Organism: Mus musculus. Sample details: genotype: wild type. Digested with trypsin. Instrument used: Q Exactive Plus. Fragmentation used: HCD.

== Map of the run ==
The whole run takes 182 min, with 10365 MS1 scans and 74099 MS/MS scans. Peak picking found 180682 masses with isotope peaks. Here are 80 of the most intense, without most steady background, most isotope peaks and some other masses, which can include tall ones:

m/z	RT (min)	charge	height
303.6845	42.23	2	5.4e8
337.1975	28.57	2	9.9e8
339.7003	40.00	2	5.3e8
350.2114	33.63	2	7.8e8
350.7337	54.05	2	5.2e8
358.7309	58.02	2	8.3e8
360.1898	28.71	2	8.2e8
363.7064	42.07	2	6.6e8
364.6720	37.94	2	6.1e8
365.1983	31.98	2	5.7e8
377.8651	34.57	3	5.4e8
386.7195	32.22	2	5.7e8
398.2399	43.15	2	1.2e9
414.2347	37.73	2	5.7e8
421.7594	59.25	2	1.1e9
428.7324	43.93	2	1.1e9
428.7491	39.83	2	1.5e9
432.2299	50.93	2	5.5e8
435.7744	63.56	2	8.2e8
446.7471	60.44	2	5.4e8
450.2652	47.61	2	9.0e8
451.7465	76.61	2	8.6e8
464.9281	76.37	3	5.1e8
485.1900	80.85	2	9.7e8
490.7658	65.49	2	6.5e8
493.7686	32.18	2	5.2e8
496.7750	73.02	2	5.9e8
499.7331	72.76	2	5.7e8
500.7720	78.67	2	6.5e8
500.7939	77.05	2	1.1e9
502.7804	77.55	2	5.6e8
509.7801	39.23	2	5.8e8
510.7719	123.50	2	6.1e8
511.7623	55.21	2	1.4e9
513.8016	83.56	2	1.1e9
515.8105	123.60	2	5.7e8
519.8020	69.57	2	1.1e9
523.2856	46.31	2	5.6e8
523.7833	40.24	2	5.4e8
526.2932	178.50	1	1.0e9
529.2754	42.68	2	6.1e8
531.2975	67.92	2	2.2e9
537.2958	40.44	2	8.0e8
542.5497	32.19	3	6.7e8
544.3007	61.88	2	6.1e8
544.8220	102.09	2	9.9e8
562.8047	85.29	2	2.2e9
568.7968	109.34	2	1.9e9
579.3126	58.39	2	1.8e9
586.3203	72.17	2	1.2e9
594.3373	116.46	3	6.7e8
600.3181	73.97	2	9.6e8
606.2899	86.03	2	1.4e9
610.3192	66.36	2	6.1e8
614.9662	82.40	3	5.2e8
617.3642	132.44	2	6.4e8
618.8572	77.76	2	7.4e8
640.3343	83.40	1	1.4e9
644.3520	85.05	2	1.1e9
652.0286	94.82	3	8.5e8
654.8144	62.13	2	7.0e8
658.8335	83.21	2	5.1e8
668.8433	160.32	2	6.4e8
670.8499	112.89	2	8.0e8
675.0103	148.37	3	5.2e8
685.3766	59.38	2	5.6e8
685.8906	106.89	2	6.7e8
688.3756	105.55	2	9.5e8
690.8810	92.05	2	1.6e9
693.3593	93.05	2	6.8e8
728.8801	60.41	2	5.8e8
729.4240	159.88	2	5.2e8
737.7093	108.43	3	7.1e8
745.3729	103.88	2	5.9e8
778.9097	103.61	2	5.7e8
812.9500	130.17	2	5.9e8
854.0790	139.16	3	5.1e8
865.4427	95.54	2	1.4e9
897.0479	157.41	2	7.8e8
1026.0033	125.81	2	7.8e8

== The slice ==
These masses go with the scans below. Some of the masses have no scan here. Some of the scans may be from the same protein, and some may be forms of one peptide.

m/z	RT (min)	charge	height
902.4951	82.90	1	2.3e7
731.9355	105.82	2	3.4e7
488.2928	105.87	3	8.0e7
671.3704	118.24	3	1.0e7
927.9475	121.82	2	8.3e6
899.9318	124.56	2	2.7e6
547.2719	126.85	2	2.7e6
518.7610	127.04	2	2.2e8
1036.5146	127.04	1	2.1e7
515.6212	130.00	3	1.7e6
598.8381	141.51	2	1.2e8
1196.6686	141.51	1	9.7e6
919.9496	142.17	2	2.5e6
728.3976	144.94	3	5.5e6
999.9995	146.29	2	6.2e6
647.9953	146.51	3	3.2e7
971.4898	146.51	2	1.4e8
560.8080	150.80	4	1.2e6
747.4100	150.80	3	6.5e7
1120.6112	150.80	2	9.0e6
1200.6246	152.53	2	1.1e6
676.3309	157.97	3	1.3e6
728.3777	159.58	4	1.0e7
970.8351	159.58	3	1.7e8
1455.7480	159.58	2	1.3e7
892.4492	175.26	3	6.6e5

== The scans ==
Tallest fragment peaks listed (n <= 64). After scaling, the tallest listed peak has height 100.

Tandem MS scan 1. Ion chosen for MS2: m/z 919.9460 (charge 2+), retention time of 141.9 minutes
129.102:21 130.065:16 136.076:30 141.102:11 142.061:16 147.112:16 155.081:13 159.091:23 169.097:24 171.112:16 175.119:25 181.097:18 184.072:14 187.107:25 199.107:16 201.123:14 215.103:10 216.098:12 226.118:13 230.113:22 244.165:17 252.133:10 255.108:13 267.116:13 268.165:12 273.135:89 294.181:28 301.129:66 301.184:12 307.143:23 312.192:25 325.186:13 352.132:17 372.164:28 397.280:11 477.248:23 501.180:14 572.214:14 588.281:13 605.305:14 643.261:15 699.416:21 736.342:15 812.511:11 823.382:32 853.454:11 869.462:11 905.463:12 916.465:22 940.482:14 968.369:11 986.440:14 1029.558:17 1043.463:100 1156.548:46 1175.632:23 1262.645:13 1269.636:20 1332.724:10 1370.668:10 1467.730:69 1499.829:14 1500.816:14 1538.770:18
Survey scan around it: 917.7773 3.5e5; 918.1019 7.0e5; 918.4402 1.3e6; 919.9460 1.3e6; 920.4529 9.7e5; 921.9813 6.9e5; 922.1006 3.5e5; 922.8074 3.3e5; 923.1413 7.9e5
Candidate peptides:
#1 [+57.0215]-GWAPTLIGYSMQGLC[+57.0215]K (prob. 0.70)
Identified fragments: 1043.463 is y9 | 273.135 is a2 | 1467.730 is y13 | 301.129 is b2 | 1156.548 is y10 | 823.382 is y7 | 136.076 is imm(Y) | 294.181 is int PTL-H2O | 372.164 is b3 | 312.192 is int PTL | 169.097 is int AP | 477.248 is y4 | 159.091 is imm(W) | 307.143 is y2 | 129.102 is y1-H2O | 1269.636 is y11 | 1538.770 is y14 | 181.097 is int PT-H2O | 147.112 is y1 | 171.112 is int IG | 199.107 is int PT | 736.342 is y6 | 986.440 is y8 | 605.305 is y5 | 588.281 is y5-NH3 | 141.102 is int AP-CO | 853.454 is b8 | 1370.668 is y12

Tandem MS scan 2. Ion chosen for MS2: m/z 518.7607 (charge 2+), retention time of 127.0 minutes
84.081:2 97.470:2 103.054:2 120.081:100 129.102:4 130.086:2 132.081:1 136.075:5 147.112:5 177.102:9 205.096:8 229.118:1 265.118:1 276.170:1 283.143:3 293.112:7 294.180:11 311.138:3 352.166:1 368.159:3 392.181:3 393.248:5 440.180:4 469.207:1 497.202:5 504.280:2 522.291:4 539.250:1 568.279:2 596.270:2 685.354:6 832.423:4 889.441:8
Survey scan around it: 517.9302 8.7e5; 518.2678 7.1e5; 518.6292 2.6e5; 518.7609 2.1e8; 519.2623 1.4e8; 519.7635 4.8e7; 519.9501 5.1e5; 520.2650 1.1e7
Candidate peptides:
#1 FGFYEVFK (prob. 0.99)
Identified fragments: 120.081 is imm(F) | 294.180 is y2 | 177.102 is a2 | 889.441 is y7 | 205.096 is b2 | 293.112 is int YE | 685.354 is y5 | 497.202 is int GFYE | 393.248 is y3 | 136.075 is imm(Y) | 147.112 is y1 | 440.180 is int FYE | 522.291 is y4 | 832.423 is y6 | 129.102 is y1-H2O | 392.181 is int YEV | 368.159 is int GFY | 283.143 is int FY-CO | 311.138 is int FY | 130.086 is y1-NH3 | 84.081 is imm(K-NH3) | 504.280 is y4-H2O | 539.250 is int FYEV | 276.170 is y2-H2O | 352.166 is b3 | 265.118 is int YE-CO | 229.118 is int EV

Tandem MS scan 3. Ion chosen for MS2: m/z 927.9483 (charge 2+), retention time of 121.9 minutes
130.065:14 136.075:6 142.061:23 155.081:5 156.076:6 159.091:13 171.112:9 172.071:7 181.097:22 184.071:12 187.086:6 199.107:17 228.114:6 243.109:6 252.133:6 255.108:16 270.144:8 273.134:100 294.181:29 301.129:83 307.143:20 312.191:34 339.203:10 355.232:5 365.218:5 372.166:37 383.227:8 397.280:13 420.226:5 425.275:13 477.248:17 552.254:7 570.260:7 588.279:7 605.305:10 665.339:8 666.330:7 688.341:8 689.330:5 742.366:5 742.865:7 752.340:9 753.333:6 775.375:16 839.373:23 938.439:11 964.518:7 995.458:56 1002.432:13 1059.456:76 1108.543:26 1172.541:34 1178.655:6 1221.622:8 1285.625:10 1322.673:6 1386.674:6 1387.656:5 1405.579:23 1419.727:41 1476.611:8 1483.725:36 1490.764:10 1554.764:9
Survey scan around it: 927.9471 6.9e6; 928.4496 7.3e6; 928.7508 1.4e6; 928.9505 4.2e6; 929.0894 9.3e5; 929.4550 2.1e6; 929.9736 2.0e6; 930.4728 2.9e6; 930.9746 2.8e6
Candidate peptides:
#1 [+57.0215]-GWAPTLIGYSM[+15.9949]QGLC[+57.0215]K (prob. 0.70)
Identified fragments: 273.134 is a2 | 301.129 is b2 | 1059.456 is y9 | 995.458 is y9-CH4SO | 1419.727 is y13-CH4SO | 372.166 is b3 | 1483.725 is y13 | 312.191 is int PTL | 1172.541 is y10 | 294.181 is int PTL-H2O | 1108.543 is y10-CH4SO | 839.373 is y7 | 181.097 is int PT-H2O | 307.143 is y2 | 477.248 is y4 | 199.107 is int PT | 775.375 is y7-CH4SO | 425.275 is int PTLI | 159.091 is imm(W) | 1002.432 is y8 | 938.439 is y8-CH4SO | 1490.764 is y14-CH4SO | 605.305 is y5 | 1285.625 is y11 | 171.112 is int IG | 752.340 is y6 | 1554.764 is y14 | 383.227 is int APTL | 688.341 is y6-CH4SO | 1221.622 is y11-CH4SO | 270.144 is int APT | 665.339 is b6-H2O | 588.279 is y5-NH3 | 552.254 is b5-H2O | 570.260 is b5 | 742.865 is y13²⁺ isotope | 252.133 is int APT-H2O | 1386.674 is y12 | 1322.673 is y12-CH4SO | 136.075 is imm(Y) | 742.366 is y13²⁺ | 420.226 is y3

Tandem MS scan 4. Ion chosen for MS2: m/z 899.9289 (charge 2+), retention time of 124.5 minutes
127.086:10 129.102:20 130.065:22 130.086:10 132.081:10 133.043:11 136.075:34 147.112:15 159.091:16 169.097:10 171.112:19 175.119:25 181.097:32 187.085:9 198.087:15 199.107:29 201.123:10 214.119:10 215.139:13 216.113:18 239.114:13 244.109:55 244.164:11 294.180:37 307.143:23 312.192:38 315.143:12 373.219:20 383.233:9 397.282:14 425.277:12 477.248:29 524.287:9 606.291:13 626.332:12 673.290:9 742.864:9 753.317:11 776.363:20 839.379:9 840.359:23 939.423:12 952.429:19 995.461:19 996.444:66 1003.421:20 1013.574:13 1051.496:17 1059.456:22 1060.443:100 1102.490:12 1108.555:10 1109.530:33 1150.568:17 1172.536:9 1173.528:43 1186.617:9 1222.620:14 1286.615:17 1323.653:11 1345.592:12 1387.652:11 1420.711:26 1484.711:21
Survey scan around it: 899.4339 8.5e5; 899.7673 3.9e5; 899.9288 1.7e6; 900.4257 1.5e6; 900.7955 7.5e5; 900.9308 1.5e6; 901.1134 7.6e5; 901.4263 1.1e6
Candidate peptides:
#1 GWAPTLIGYSM[+15.9949]Q[+0.9840]GLC[+57.0215]K (prob. 0.99)
Identified fragments: 1060.443 is y9 | 996.444 is y9-CH4SO | 244.109 is b2 | 1173.528 is y10 | 312.192 is int PTL | 294.180 is int PTL-H2O | 136.075 is imm(Y) | 1109.530 is y10-CH4SO | 477.248 is y4 | 1420.711 is y13-CH4SO | 307.143 is y2 | 840.359 is y7 | 1484.711 is y13 | 776.363 is y7-CH4SO | 129.102 is y1-H2O | 1003.421 is y8 | 216.113 is a2 | 1286.615 is y11 | 159.091 is imm(W) | 147.112 is y1 | 1222.620 is y11-CH4SO | 606.291 is y5 | 425.277 is int PTLI | 626.332 is b6 | 315.143 is b3 | 939.423 is y8-CH4SO | 1323.653 is y12-CH4SO | 1387.652 is y12 | 133.043 is imm(C(cam)) | 130.086 is y1-NH3 | 742.864 is y13²⁺

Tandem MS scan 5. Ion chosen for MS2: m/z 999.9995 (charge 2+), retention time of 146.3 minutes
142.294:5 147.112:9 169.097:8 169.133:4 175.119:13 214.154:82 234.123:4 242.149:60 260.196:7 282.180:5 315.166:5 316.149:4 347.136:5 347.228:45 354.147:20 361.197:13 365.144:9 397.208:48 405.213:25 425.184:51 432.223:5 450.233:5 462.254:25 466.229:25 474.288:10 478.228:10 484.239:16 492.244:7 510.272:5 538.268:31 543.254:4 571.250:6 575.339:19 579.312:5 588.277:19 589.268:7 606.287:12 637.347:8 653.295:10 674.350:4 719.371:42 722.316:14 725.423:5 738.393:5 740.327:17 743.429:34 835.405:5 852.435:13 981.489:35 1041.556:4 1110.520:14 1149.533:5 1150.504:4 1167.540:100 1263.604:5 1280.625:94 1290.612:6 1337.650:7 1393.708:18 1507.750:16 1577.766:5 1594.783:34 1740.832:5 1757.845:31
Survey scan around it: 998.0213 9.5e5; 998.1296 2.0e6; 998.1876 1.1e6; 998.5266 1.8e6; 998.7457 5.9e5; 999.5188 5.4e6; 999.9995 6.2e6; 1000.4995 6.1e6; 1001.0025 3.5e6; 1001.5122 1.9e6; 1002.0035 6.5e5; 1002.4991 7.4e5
Candidate peptides:
#1 [+57.0215]-ALYSNILGEENTYLWR (prob. 0.75)
Identified fragments: 1167.540 is y9 | 1280.625 is y10 | 214.154 is a2 | 242.149 is b2 | 719.371 is b6 | 1594.783 is y13 | 1757.845 is y14 | 405.213 is b3 | 588.277 is b5-H2O | 1393.708 is y11 | 1507.750 is y12 | 1110.520 is y8 | 852.435 is y6 | 361.197 is y2 | 175.119 is y1 | 606.287 is b5 | 478.228 is int LYSN | 365.144 is int YSN | 637.347 is y4 | 492.244 is b4 | 738.393 is y5 | 1577.766 is y13-NH3 | 835.405 is y6-NH3 | 315.166 is int SNI | 347.136 is int YSN-H2O | 1740.832 is y14-NH3 | 1263.604 is y10-NH3 | 1149.533 is y9-H2O

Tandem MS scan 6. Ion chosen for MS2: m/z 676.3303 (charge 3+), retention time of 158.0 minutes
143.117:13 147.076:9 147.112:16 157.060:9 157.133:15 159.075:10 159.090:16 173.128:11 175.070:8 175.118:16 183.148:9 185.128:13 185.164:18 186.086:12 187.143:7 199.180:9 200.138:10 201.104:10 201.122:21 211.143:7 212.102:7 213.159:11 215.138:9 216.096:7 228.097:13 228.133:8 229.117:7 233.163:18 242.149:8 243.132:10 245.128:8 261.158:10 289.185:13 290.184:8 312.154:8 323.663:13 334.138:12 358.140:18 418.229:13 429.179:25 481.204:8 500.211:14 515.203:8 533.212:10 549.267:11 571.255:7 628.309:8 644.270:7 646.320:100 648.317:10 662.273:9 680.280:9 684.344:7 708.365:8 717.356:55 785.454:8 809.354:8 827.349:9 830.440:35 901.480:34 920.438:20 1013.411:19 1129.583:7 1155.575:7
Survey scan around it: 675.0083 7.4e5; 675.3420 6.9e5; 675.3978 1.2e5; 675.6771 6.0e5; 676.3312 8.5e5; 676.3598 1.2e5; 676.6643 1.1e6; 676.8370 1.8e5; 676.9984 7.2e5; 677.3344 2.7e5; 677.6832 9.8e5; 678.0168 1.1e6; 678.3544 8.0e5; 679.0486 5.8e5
Candidate peptides:
#1 SSASAEFFADIALAPMEAAK (prob. 0.99)
Identified fragments: 646.320 is y6 | 717.356 is y7 | 830.440 is y8 | 901.480 is y9 | 429.179 is int APME | 201.122 is y2-NH3 | 1013.411 is b10 | 358.140 is int PME | 147.112 is y1 | 157.133 is int IA-CO | 500.211 is int PMEAA | 323.663 is y6²⁺ | 289.185 is y3 | 185.128 is int IA | 228.097 is b3-H2O | 418.229 is y4 | 334.138 is int FAD | 549.267 is y5 | 533.212 is b6 | 200.138 is y2-H2O | 159.075 is int SA | 201.104 is y4-NH3²⁺ | 147.076 is a2 | 662.273 is b7-H2O | 680.280 is b7 | 157.060 is b2-H2O | 827.349 is b8 | 481.204 is int FFAD | 515.203 is b6-H2O | 175.070 is b2 | 628.309 is y6-H2O | 809.354 is b8-H2O | 229.117 is int DI | 1129.583 is y11

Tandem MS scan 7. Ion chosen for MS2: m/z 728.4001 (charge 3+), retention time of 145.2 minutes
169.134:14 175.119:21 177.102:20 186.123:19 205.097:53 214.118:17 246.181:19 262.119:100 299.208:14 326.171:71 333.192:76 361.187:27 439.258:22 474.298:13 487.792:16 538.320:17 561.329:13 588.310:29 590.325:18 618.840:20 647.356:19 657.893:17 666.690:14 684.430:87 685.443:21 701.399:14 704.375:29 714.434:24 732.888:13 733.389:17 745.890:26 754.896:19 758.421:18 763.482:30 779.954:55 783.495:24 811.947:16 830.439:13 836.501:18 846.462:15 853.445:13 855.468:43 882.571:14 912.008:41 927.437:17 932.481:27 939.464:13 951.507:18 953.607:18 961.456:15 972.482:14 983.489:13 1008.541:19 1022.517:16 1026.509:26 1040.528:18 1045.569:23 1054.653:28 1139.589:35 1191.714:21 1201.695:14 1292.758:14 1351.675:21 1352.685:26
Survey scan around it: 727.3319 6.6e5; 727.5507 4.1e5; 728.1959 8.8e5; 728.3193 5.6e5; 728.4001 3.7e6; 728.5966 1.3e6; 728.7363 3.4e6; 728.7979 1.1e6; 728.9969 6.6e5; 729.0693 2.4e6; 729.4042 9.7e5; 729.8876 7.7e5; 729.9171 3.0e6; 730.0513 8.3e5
Candidate peptides:
#1 FGGVLSC[+57.0215]GLTHTAVVPLDLVK (prob. 0.99)
Identified fragments: 262.119 is b3 | 684.430 is y6 | 333.192 is a4 | 326.171 is int PLD | 205.097 is b2 | 855.468 is b17²⁺ | 912.008 is y17²⁺ | 1054.653 is y10 | 361.187 is b4 | 783.495 is y7 | 439.258 is int PLDL | 1191.714 is y11 | 177.102 is a2 | 246.181 is y2 | 953.607 is y9 | 538.320 is int PLDLV | 214.118 is int GGV | 811.947 is y15²⁺ | 846.462 is b17-H2O²⁺ | 1292.758 is y12 | 882.571 is y8 | 474.298 is y4

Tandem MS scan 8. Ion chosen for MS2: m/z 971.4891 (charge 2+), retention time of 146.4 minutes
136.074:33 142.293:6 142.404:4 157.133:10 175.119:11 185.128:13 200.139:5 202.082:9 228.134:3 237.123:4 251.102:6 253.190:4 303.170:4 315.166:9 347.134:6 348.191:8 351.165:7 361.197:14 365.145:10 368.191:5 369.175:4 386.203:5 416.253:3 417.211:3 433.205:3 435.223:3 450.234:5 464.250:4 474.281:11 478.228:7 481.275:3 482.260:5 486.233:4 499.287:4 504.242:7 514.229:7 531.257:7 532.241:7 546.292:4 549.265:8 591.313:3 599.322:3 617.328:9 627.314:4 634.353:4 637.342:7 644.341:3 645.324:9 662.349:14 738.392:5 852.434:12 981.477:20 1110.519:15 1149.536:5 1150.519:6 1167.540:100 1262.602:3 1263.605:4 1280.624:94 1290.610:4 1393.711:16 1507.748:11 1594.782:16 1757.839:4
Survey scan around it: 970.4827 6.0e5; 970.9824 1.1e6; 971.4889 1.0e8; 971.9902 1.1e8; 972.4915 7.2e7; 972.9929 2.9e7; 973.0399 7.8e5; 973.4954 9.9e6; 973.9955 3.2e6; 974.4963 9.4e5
Candidate peptides:
#1 ALYSNILGEENTYLWR (prob. 0.99)
Identified fragments: 1167.540 is y9 | 1280.624 is y10 | 136.074 is imm(Y) | 981.477 is y7 | 1393.711 is y11 | 1594.782 is y13 | 1110.519 is y8 | 662.349 is b6 | 361.197 is y2 | 185.128 is b2 | 852.434 is y6 | 1507.748 is y12 | 175.119 is y1 | 474.281 is y3 | 365.145 is int YSN | 157.133 is a2 | 645.324 is b6-NH3 | 202.082 is int SN | 315.166 is int SNI | 549.265 is b5 | 348.191 is b3 | 637.342 is y4 | 532.241 is b5-NH3 | 478.228 is int LYSN | 531.257 is b5-H2O | 1150.519 is y9-NH3 | 251.102 is int YS | 347.134 is int YSN-H2O | 738.392 is y5 | 1149.536 is y9-H2O | 200.139 is int NI-CO | 1263.605 is y10-NH3 | 1757.839 is y14 | 634.353 is a6 | 417.211 is b4-H2O | 228.134 is int NI | 644.341 is b6-H2O | 435.223 is b4 | 1262.602 is y10-H2O

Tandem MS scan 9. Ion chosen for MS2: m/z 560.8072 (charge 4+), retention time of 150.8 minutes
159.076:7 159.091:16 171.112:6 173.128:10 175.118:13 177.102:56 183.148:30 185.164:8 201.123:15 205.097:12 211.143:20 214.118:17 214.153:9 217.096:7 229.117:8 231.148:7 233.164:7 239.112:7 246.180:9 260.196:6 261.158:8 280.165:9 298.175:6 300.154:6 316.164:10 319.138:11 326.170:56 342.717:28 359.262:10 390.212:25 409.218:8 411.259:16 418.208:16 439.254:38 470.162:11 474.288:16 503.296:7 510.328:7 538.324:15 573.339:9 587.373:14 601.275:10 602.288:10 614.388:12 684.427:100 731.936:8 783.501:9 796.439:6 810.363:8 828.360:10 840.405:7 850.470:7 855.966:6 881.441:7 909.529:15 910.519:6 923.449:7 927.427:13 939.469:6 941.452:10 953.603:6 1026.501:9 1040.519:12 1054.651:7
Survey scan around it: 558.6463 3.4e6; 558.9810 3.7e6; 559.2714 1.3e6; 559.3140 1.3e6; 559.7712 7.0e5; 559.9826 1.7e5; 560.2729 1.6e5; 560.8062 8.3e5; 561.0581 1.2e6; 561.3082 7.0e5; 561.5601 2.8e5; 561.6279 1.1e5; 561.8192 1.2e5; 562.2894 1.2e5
Relative to scan 7, the neutral mass is about 57.02 Da heavier. Shared peaks include scan 7's y2, y4, y6, y7, y9 and y10. Moved by the same mass: scan 7's b3 to 319.138 (b4 here), b4 to 418.208 (b5 here).
Candidate peptides:
#1 GFGGVLSC[+57.0215]GLTHTAVVPLDLVK (prob. 0.99)
Identified fragments: 684.427 is y6 | 177.102 is a2 | 326.170 is int PLD | 439.254 is int PLDL | 342.717 is y6²⁺ | 390.212 is a5 | 214.118 is int GGV | 474.288 is y4 | 418.208 is b5 | 538.324 is int PLDLV | 587.373 is y5 | 205.097 is b2 | 319.138 is b4 | 359.262 is y3 | 783.501 is y7 | 246.180 is y2 | 731.936 is y14²⁺ | 409.218 is int GLTH | 1054.651 is y10 | 953.603 is y9

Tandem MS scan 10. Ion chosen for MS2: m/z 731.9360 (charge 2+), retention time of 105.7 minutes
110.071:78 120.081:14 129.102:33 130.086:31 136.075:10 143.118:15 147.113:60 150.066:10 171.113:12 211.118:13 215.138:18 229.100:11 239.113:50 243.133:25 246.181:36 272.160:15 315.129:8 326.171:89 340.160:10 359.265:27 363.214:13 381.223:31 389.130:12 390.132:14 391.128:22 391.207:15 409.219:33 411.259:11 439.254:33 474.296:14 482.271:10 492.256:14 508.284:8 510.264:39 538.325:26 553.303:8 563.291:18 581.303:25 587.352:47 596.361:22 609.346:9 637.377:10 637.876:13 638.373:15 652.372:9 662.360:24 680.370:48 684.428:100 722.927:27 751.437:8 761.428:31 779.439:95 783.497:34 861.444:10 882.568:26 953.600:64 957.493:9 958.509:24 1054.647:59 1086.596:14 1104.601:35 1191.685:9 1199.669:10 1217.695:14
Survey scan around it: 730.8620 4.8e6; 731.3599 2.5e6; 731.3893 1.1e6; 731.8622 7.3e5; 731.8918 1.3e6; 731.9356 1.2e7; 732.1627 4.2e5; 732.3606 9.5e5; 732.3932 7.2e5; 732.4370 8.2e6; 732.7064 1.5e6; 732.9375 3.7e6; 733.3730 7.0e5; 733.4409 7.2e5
Compared with scan 7, the neutral mass is about 720.32 Da lighter. Shared peaks include that scan's y2, y4, y6, y7, y8, y9 and y10.
Candidate peptides:
#1 GLTHTAVVPLDLVK (prob. 0.99)
Identified fragments: 684.428 is y6 | 779.439 is b8 | 326.171 is int PLD | 110.071 is imm(H) | 953.600 is y9 | 147.113 is y1 | 1054.647 is y10 | 239.113 is int TH | 680.370 is b7 | 587.352 is y11-H2O²⁺ | 510.264 is b5 | 246.181 is y2 | 1104.601 is b11 | 783.497 is y7 | 129.102 is y1-H2O | 439.254 is int PLDL | 409.219 is b4 | 761.428 is b8-H2O | 381.223 is a4 | 130.086 is y1-NH3 | 359.265 is y3 | 722.927 is p-H2O²⁺ | 882.568 is y8 | 538.325 is int PLDLV | 581.303 is b6 | 662.360 is b7-H2O | 596.361 is y11²⁺ | 563.291 is b6-H2O | 215.138 is int LT | 391.207 is b4-H2O | 638.373 is y12-NH3²⁺ | 272.160 is b3 | 143.118 is a2 | 1086.596 is b11-H2O | 474.296 is y4 | 1217.695 is b12 | 492.256 is b5-H2O | 637.876 is y12-H2O²⁺ | 211.118 is int TH-CO | 171.113 is b2 | 482.271 is a5 | 340.160 is int THT | 1199.669 is b12-H2O | 652.372 is a7 | 609.346 is b12²⁺

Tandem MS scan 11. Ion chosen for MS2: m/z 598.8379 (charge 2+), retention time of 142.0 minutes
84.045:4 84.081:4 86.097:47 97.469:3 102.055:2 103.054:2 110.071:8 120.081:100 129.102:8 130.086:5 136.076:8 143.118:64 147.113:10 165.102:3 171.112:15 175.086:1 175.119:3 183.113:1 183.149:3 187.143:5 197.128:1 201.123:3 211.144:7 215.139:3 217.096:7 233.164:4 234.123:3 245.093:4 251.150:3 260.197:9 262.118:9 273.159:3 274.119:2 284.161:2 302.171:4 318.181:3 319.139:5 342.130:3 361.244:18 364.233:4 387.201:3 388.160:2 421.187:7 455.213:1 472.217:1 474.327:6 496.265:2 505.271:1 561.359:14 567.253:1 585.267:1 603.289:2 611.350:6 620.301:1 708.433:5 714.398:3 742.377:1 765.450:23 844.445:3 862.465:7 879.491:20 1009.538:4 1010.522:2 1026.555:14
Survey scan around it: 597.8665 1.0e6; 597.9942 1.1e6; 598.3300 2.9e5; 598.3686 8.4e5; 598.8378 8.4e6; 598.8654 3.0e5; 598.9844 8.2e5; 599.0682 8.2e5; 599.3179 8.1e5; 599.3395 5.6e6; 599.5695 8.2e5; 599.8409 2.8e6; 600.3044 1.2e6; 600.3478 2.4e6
Candidate peptides:
#1 GIFNGFSITLK (prob. 0.99)
Identified fragments: 120.081 is imm(F) | 143.118 is a2 | 86.097 is imm(L/I) | 765.450 is y7 | 879.491 is y8 | 361.244 is y3 | 171.112 is b2 | 561.359 is y5 | 1026.555 is y9 | 147.113 is y1 | 262.118 is int FN | 260.197 is y2 | 129.102 is y1-H2O | 862.465 is y8-NH3 | 474.327 is y4 | 319.139 is int FNG | 130.086 is y1-NH3 | 187.143 is int IT-CO | 708.433 is y6 | 1009.538 is y9-NH3 | 84.081 is imm(K-NH3) | 302.171 is int SIT | 215.139 is int IT | 234.123 is int FN-CO | 201.123 is int SI | 318.181 is b3 | 284.161 is int SIT-H2O | 183.113 is int SI-H2O | 472.217 is b5-NH3 | 197.128 is int IT-H2O | 505.271 is y9-NH3²⁺

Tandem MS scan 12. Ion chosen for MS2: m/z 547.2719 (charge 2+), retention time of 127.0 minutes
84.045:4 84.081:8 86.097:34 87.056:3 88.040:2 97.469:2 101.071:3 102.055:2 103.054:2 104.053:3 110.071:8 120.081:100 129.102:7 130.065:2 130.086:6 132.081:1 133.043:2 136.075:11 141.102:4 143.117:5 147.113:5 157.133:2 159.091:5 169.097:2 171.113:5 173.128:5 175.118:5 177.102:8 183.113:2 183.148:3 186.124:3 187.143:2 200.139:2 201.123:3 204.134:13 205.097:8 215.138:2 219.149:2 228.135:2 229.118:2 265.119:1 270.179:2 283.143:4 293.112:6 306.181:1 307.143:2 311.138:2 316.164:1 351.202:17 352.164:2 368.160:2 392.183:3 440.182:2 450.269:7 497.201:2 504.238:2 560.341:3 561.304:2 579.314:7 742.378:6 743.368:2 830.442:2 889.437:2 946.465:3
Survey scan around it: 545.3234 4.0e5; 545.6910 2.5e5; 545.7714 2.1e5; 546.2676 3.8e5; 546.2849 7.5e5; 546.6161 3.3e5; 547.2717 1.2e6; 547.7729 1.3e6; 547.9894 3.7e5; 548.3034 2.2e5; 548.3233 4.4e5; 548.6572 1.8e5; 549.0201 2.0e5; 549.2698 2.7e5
Candidate peptides: unknown

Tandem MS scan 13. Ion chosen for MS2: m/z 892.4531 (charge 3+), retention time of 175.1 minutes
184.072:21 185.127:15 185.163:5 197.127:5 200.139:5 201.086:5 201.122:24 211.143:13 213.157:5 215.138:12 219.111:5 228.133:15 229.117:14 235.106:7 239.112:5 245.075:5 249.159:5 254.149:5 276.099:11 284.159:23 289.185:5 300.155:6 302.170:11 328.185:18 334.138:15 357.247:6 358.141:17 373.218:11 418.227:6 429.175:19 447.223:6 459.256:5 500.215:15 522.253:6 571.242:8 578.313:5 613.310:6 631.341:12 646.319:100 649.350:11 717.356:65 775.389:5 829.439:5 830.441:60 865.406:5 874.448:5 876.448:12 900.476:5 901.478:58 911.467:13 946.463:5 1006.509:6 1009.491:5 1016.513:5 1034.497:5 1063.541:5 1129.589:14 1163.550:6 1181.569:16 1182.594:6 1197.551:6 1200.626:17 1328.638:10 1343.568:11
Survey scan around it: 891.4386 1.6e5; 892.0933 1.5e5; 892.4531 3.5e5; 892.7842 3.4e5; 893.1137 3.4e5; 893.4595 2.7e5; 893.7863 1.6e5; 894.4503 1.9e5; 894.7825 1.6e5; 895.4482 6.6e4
Against scan 6, the neutral mass is about 648.37 Da heavier. Shared peaks include that scan's y3, y4, y6, y7, y8, y9 and y11. Shifted by that mass: that scan's b6 to 1181.569 (b12 here), b7 to 1328.638 (b13 here).
Candidate peptides:
#1 TSLYLASSASAEFFADIALAPMEAAK (prob. 0.90)
Identified fragments: 646.319 is y6 | 717.356 is y7 | 830.441 is y8 | 901.478 is y9 | 201.122 is y2-NH3 | 284.159 is b3-H2O | 429.175 is int APME | 358.141 is int PME | 1200.626 is y12 | 1181.569 is b12 | 334.138 is int FAD | 185.127 is int LA | 500.215 is int PMEAA | 1129.589 is y11 | 229.117 is int DI | 631.341 is b6-H2O | 876.448 is b9-H2O | 302.170 is b3 | 649.350 is b6 | 1328.638 is b13 | 1163.550 is b12-H2O | 447.223 is b4-H2O | 418.227 is y4 | 300.155 is int ADI | 289.185 is y3 | 200.139 is y2-H2O | 201.086 is int AE | 578.313 is b5 | 219.111 is int FA

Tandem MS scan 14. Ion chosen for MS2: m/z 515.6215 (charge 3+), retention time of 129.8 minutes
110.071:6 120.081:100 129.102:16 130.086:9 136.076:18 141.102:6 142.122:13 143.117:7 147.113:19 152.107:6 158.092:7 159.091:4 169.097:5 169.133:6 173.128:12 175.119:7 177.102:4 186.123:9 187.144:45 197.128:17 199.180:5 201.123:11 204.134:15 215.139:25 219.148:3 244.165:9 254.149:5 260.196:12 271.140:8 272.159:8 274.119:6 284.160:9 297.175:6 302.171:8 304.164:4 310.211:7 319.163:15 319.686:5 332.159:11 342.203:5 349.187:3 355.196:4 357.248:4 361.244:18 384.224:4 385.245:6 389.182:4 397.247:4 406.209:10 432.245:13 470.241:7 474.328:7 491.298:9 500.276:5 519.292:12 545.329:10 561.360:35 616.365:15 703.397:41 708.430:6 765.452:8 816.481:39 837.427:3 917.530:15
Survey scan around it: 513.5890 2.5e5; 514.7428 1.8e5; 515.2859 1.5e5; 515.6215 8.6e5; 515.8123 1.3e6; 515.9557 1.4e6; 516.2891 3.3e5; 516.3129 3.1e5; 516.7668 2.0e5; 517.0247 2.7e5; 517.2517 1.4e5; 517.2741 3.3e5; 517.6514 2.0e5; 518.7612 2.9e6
Relative to scan 11, this peptide measures about 348.18 Da heavier. The peaks in common include scan 11's y1, y2, y3, y4, y5, y6 and y7. Moved by the same mass: scan 11's b2 to 519.292 (b4 here).
Candidate peptides:
#1 [+57.0215]-YKGIFNGFSITLK (prob. 0.55)
#2 YK[+57.0215]GIFNGFSITLK (prob. 0.15)
These differ only in where the modification sits.
Identified fragments (top candidate): 120.081 is imm(F) | 561.360 is y5 | 147.113 is y1 | 361.244 is y3 | 136.076 is imm(Y) | 129.102 is y1-H2O | 260.196 is y2 | 519.292 is b4 | 332.159 is b2-NH3 | 406.209 is b3 | 130.086 is y1-NH3 | 284.160 is int SIT-H2O | 491.298 is a4 | 765.452 is y7 | 302.171 is int SIT | 474.328 is y4 | 708.430 is y6 | 389.182 is b3-NH3 | 837.427 is b7 | 349.187 is b2

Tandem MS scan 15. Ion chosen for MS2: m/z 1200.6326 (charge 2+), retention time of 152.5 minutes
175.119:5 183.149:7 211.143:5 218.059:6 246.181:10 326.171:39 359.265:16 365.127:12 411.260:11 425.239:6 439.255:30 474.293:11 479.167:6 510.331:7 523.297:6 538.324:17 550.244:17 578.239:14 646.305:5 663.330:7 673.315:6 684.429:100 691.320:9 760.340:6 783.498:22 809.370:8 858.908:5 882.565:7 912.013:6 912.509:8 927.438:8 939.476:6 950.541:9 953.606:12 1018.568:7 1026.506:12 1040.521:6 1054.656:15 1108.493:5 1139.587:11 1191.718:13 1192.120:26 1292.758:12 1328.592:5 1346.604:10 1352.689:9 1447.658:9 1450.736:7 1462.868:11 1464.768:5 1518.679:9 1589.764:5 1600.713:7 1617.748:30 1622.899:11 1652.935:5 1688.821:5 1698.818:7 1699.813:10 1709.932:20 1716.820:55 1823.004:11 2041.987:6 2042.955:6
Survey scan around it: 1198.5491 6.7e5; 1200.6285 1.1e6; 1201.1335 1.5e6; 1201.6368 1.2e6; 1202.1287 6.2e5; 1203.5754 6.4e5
Compared with scan 9, the neutral mass is about 160.05 Da heavier. Shared peaks include that scan's y2, y3, y4, y6, y7, y9 and y10.
Candidate peptides:
#1 C[+57.0215]GFGGVLSC[+57.0215]GLTHTAVVPLDLVK (prob. 0.99)
Identified fragments: 684.429 is y6 | 1716.820 is b17 | 326.171 is int PLD | 439.255 is int PLDL | 1617.748 is b16 | 1192.120 is p-NH3²⁺ | 783.498 is y7 | 1709.932 is y16 | 550.244 is a6 | 538.324 is int PLDLV | 359.265 is y3 | 1054.656 is y10 | 578.239 is b6 | 1191.718 is y11 | 1292.758 is y12 | 365.127 is b3 | 953.606 is y9 | 1823.004 is y17 | 474.293 is y4 | 1622.899 is y15 | 1462.868 is y14 | 1699.813 is b17-H2O isotope | 246.181 is y2 | 1346.604 is b13 | 1518.679 is b15 | 1447.658 is b14 | 691.320 is b7 | 912.509 is y17²⁺ isotope | 809.370 is b16²⁺ | 663.330 is a7 | 882.565 is y8 | 1698.818 is b17-H2O | 183.149 is int PL-CO | 1018.568 is y20²⁺ | 912.013 is y17²⁺ | 479.167 is b5 | 2041.987 is b20 | 673.315 is b7-H2O | 218.059 is b2 | 425.239 is int VPLD | 760.340 is b8-H2O | 211.143 is int PL | 1688.821 is a17 | 1108.493 is b11 | 858.908 is b17²⁺ | 1589.764 is a16 | 1328.592 is b13-H2O

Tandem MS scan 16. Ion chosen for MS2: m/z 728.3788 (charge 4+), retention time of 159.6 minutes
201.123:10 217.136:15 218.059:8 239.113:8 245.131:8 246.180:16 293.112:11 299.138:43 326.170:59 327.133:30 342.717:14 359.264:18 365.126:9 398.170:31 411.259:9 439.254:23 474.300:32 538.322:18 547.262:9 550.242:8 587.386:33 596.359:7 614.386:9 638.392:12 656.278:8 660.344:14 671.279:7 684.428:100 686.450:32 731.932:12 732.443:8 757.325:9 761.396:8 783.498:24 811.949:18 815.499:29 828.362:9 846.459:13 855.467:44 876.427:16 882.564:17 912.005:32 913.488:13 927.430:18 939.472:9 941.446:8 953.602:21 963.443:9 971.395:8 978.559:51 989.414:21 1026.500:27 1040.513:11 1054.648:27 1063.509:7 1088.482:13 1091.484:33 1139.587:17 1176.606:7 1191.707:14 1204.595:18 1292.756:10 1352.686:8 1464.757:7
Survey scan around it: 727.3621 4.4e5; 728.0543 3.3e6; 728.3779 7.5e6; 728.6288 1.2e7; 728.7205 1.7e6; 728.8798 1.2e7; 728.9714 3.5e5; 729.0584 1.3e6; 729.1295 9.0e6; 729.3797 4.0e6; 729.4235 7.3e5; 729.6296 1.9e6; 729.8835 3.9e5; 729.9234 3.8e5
Relative to scan 15, the neutral mass is about 510.24 Da heavier. The peaks in common include scan 15's y6, y7, y8, y9, y10, y11, y12 and y17²⁺. Moved by the same mass: scan 15's b5 to 989.414 (b9 here), b6 to 1088.482 (b10 here).
Candidate peptides:
#1 YYALC[+57.0215]GFGGVLSC[+57.0215]GLTHTAVVPLDLVK (prob. 0.99)
Identified fragments: 684.428 is y6 | 326.170 is int PLD | 855.467 is y16²⁺ | 299.138 is a2 | 912.005 is y17²⁺ | 398.170 is b3 | 327.133 is b2 | 1054.648 is y10 | 783.498 is y7 | 439.254 is int PLDL | 989.414 is b9 | 953.602 is y9 | 359.264 is y3 | 811.949 is y15²⁺ | 538.322 is int PLDLV | 882.564 is y8 | 246.180 is y2 | 1191.707 is y11 | 342.717 is y6²⁺ | 846.459 is y16-H2O²⁺ | 1088.482 is b10 | 731.932 is y14²⁺ | 201.123 is int LS | 1292.756 is y12 | 365.126 is int C[+57.0215]GF | 239.113 is int TH | 218.059 is int C[+57.0215]G | 671.279 is b5 | 596.359 is y11²⁺

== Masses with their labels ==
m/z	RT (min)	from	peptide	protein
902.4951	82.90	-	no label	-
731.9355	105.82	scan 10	GLTHTAVVPLDLVK	Slc25a3
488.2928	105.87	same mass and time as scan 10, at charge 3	GLTHTAVVPLDLVK	Slc25a3
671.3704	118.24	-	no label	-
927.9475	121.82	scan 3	[+57.0215]-GWAPTLIGYSM[+15.9949]QGLC[+57.0215]K (uncertain)	Slc25a3, if the peptide is right
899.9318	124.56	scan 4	GWAPTLIGYSM[+15.9949]Q[+0.9840]GLC[+57.0215]K	Slc25a3
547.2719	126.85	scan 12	no label	-
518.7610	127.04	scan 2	FGFYEVFK	Slc25a3
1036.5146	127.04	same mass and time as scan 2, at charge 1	FGFYEVFK	Slc25a3
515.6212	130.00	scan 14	[+57.0215]-YKGIFNGFSITLK (uncertain)	Slc25a3, if the peptide is right
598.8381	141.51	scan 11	GIFNGFSITLK	Slc25a3
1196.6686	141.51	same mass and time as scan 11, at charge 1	GIFNGFSITLK	Slc25a3
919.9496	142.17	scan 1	[+57.0215]-GWAPTLIGYSMQGLC[+57.0215]K (uncertain)	Slc25a3, if the peptide is right
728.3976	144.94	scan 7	FGGVLSC[+57.0215]GLTHTAVVPLDLVK	Slc25a3
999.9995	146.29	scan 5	[+57.0215]-ALYSNILGEENTYLWR (uncertain)	Slc25a3, if the peptide is right
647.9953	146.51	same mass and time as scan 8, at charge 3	ALYSNILGEENTYLWR	Slc25a3
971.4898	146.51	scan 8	ALYSNILGEENTYLWR	Slc25a3
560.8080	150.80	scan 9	GFGGVLSC[+57.0215]GLTHTAVVPLDLVK	Slc25a3
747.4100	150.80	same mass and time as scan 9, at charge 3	GFGGVLSC[+57.0215]GLTHTAVVPLDLVK	Slc25a3
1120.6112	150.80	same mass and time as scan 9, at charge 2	GFGGVLSC[+57.0215]GLTHTAVVPLDLVK	Slc25a3
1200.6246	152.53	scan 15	C[+57.0215]GFGGVLSC[+57.0215]GLTHTAVVPLDLVK	Slc25a3
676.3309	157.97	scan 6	SSASAEFFADIALAPMEAAK	Slc25a3
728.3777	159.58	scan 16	YYALC[+57.0215]GFGGVLSC[+57.0215]GLTHTAVVPLDLVK	Slc25a3
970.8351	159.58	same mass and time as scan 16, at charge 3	YYALC[+57.0215]GFGGVLSC[+57.0215]GLTHTAVVPLDLVK	Slc25a3
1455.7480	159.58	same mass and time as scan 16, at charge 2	YYALC[+57.0215]GFGGVLSC[+57.0215]GLTHTAVVPLDLVK	Slc25a3
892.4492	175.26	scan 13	TSLYLASSASAEFFADIALAPMEAAK	Slc25a3

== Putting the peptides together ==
- Scans 2, 4, 6, 7, 8, 9, 10, 11, 13, 15 and 16: 11 peptides of Solute carrier family 25 member 3 (Slc25a3, Q8VEM8). These scans cover residues 59-85, 97-107 and 117-182 of its 357 residues. Scans 1, 3, 5 and 14 may belong here too.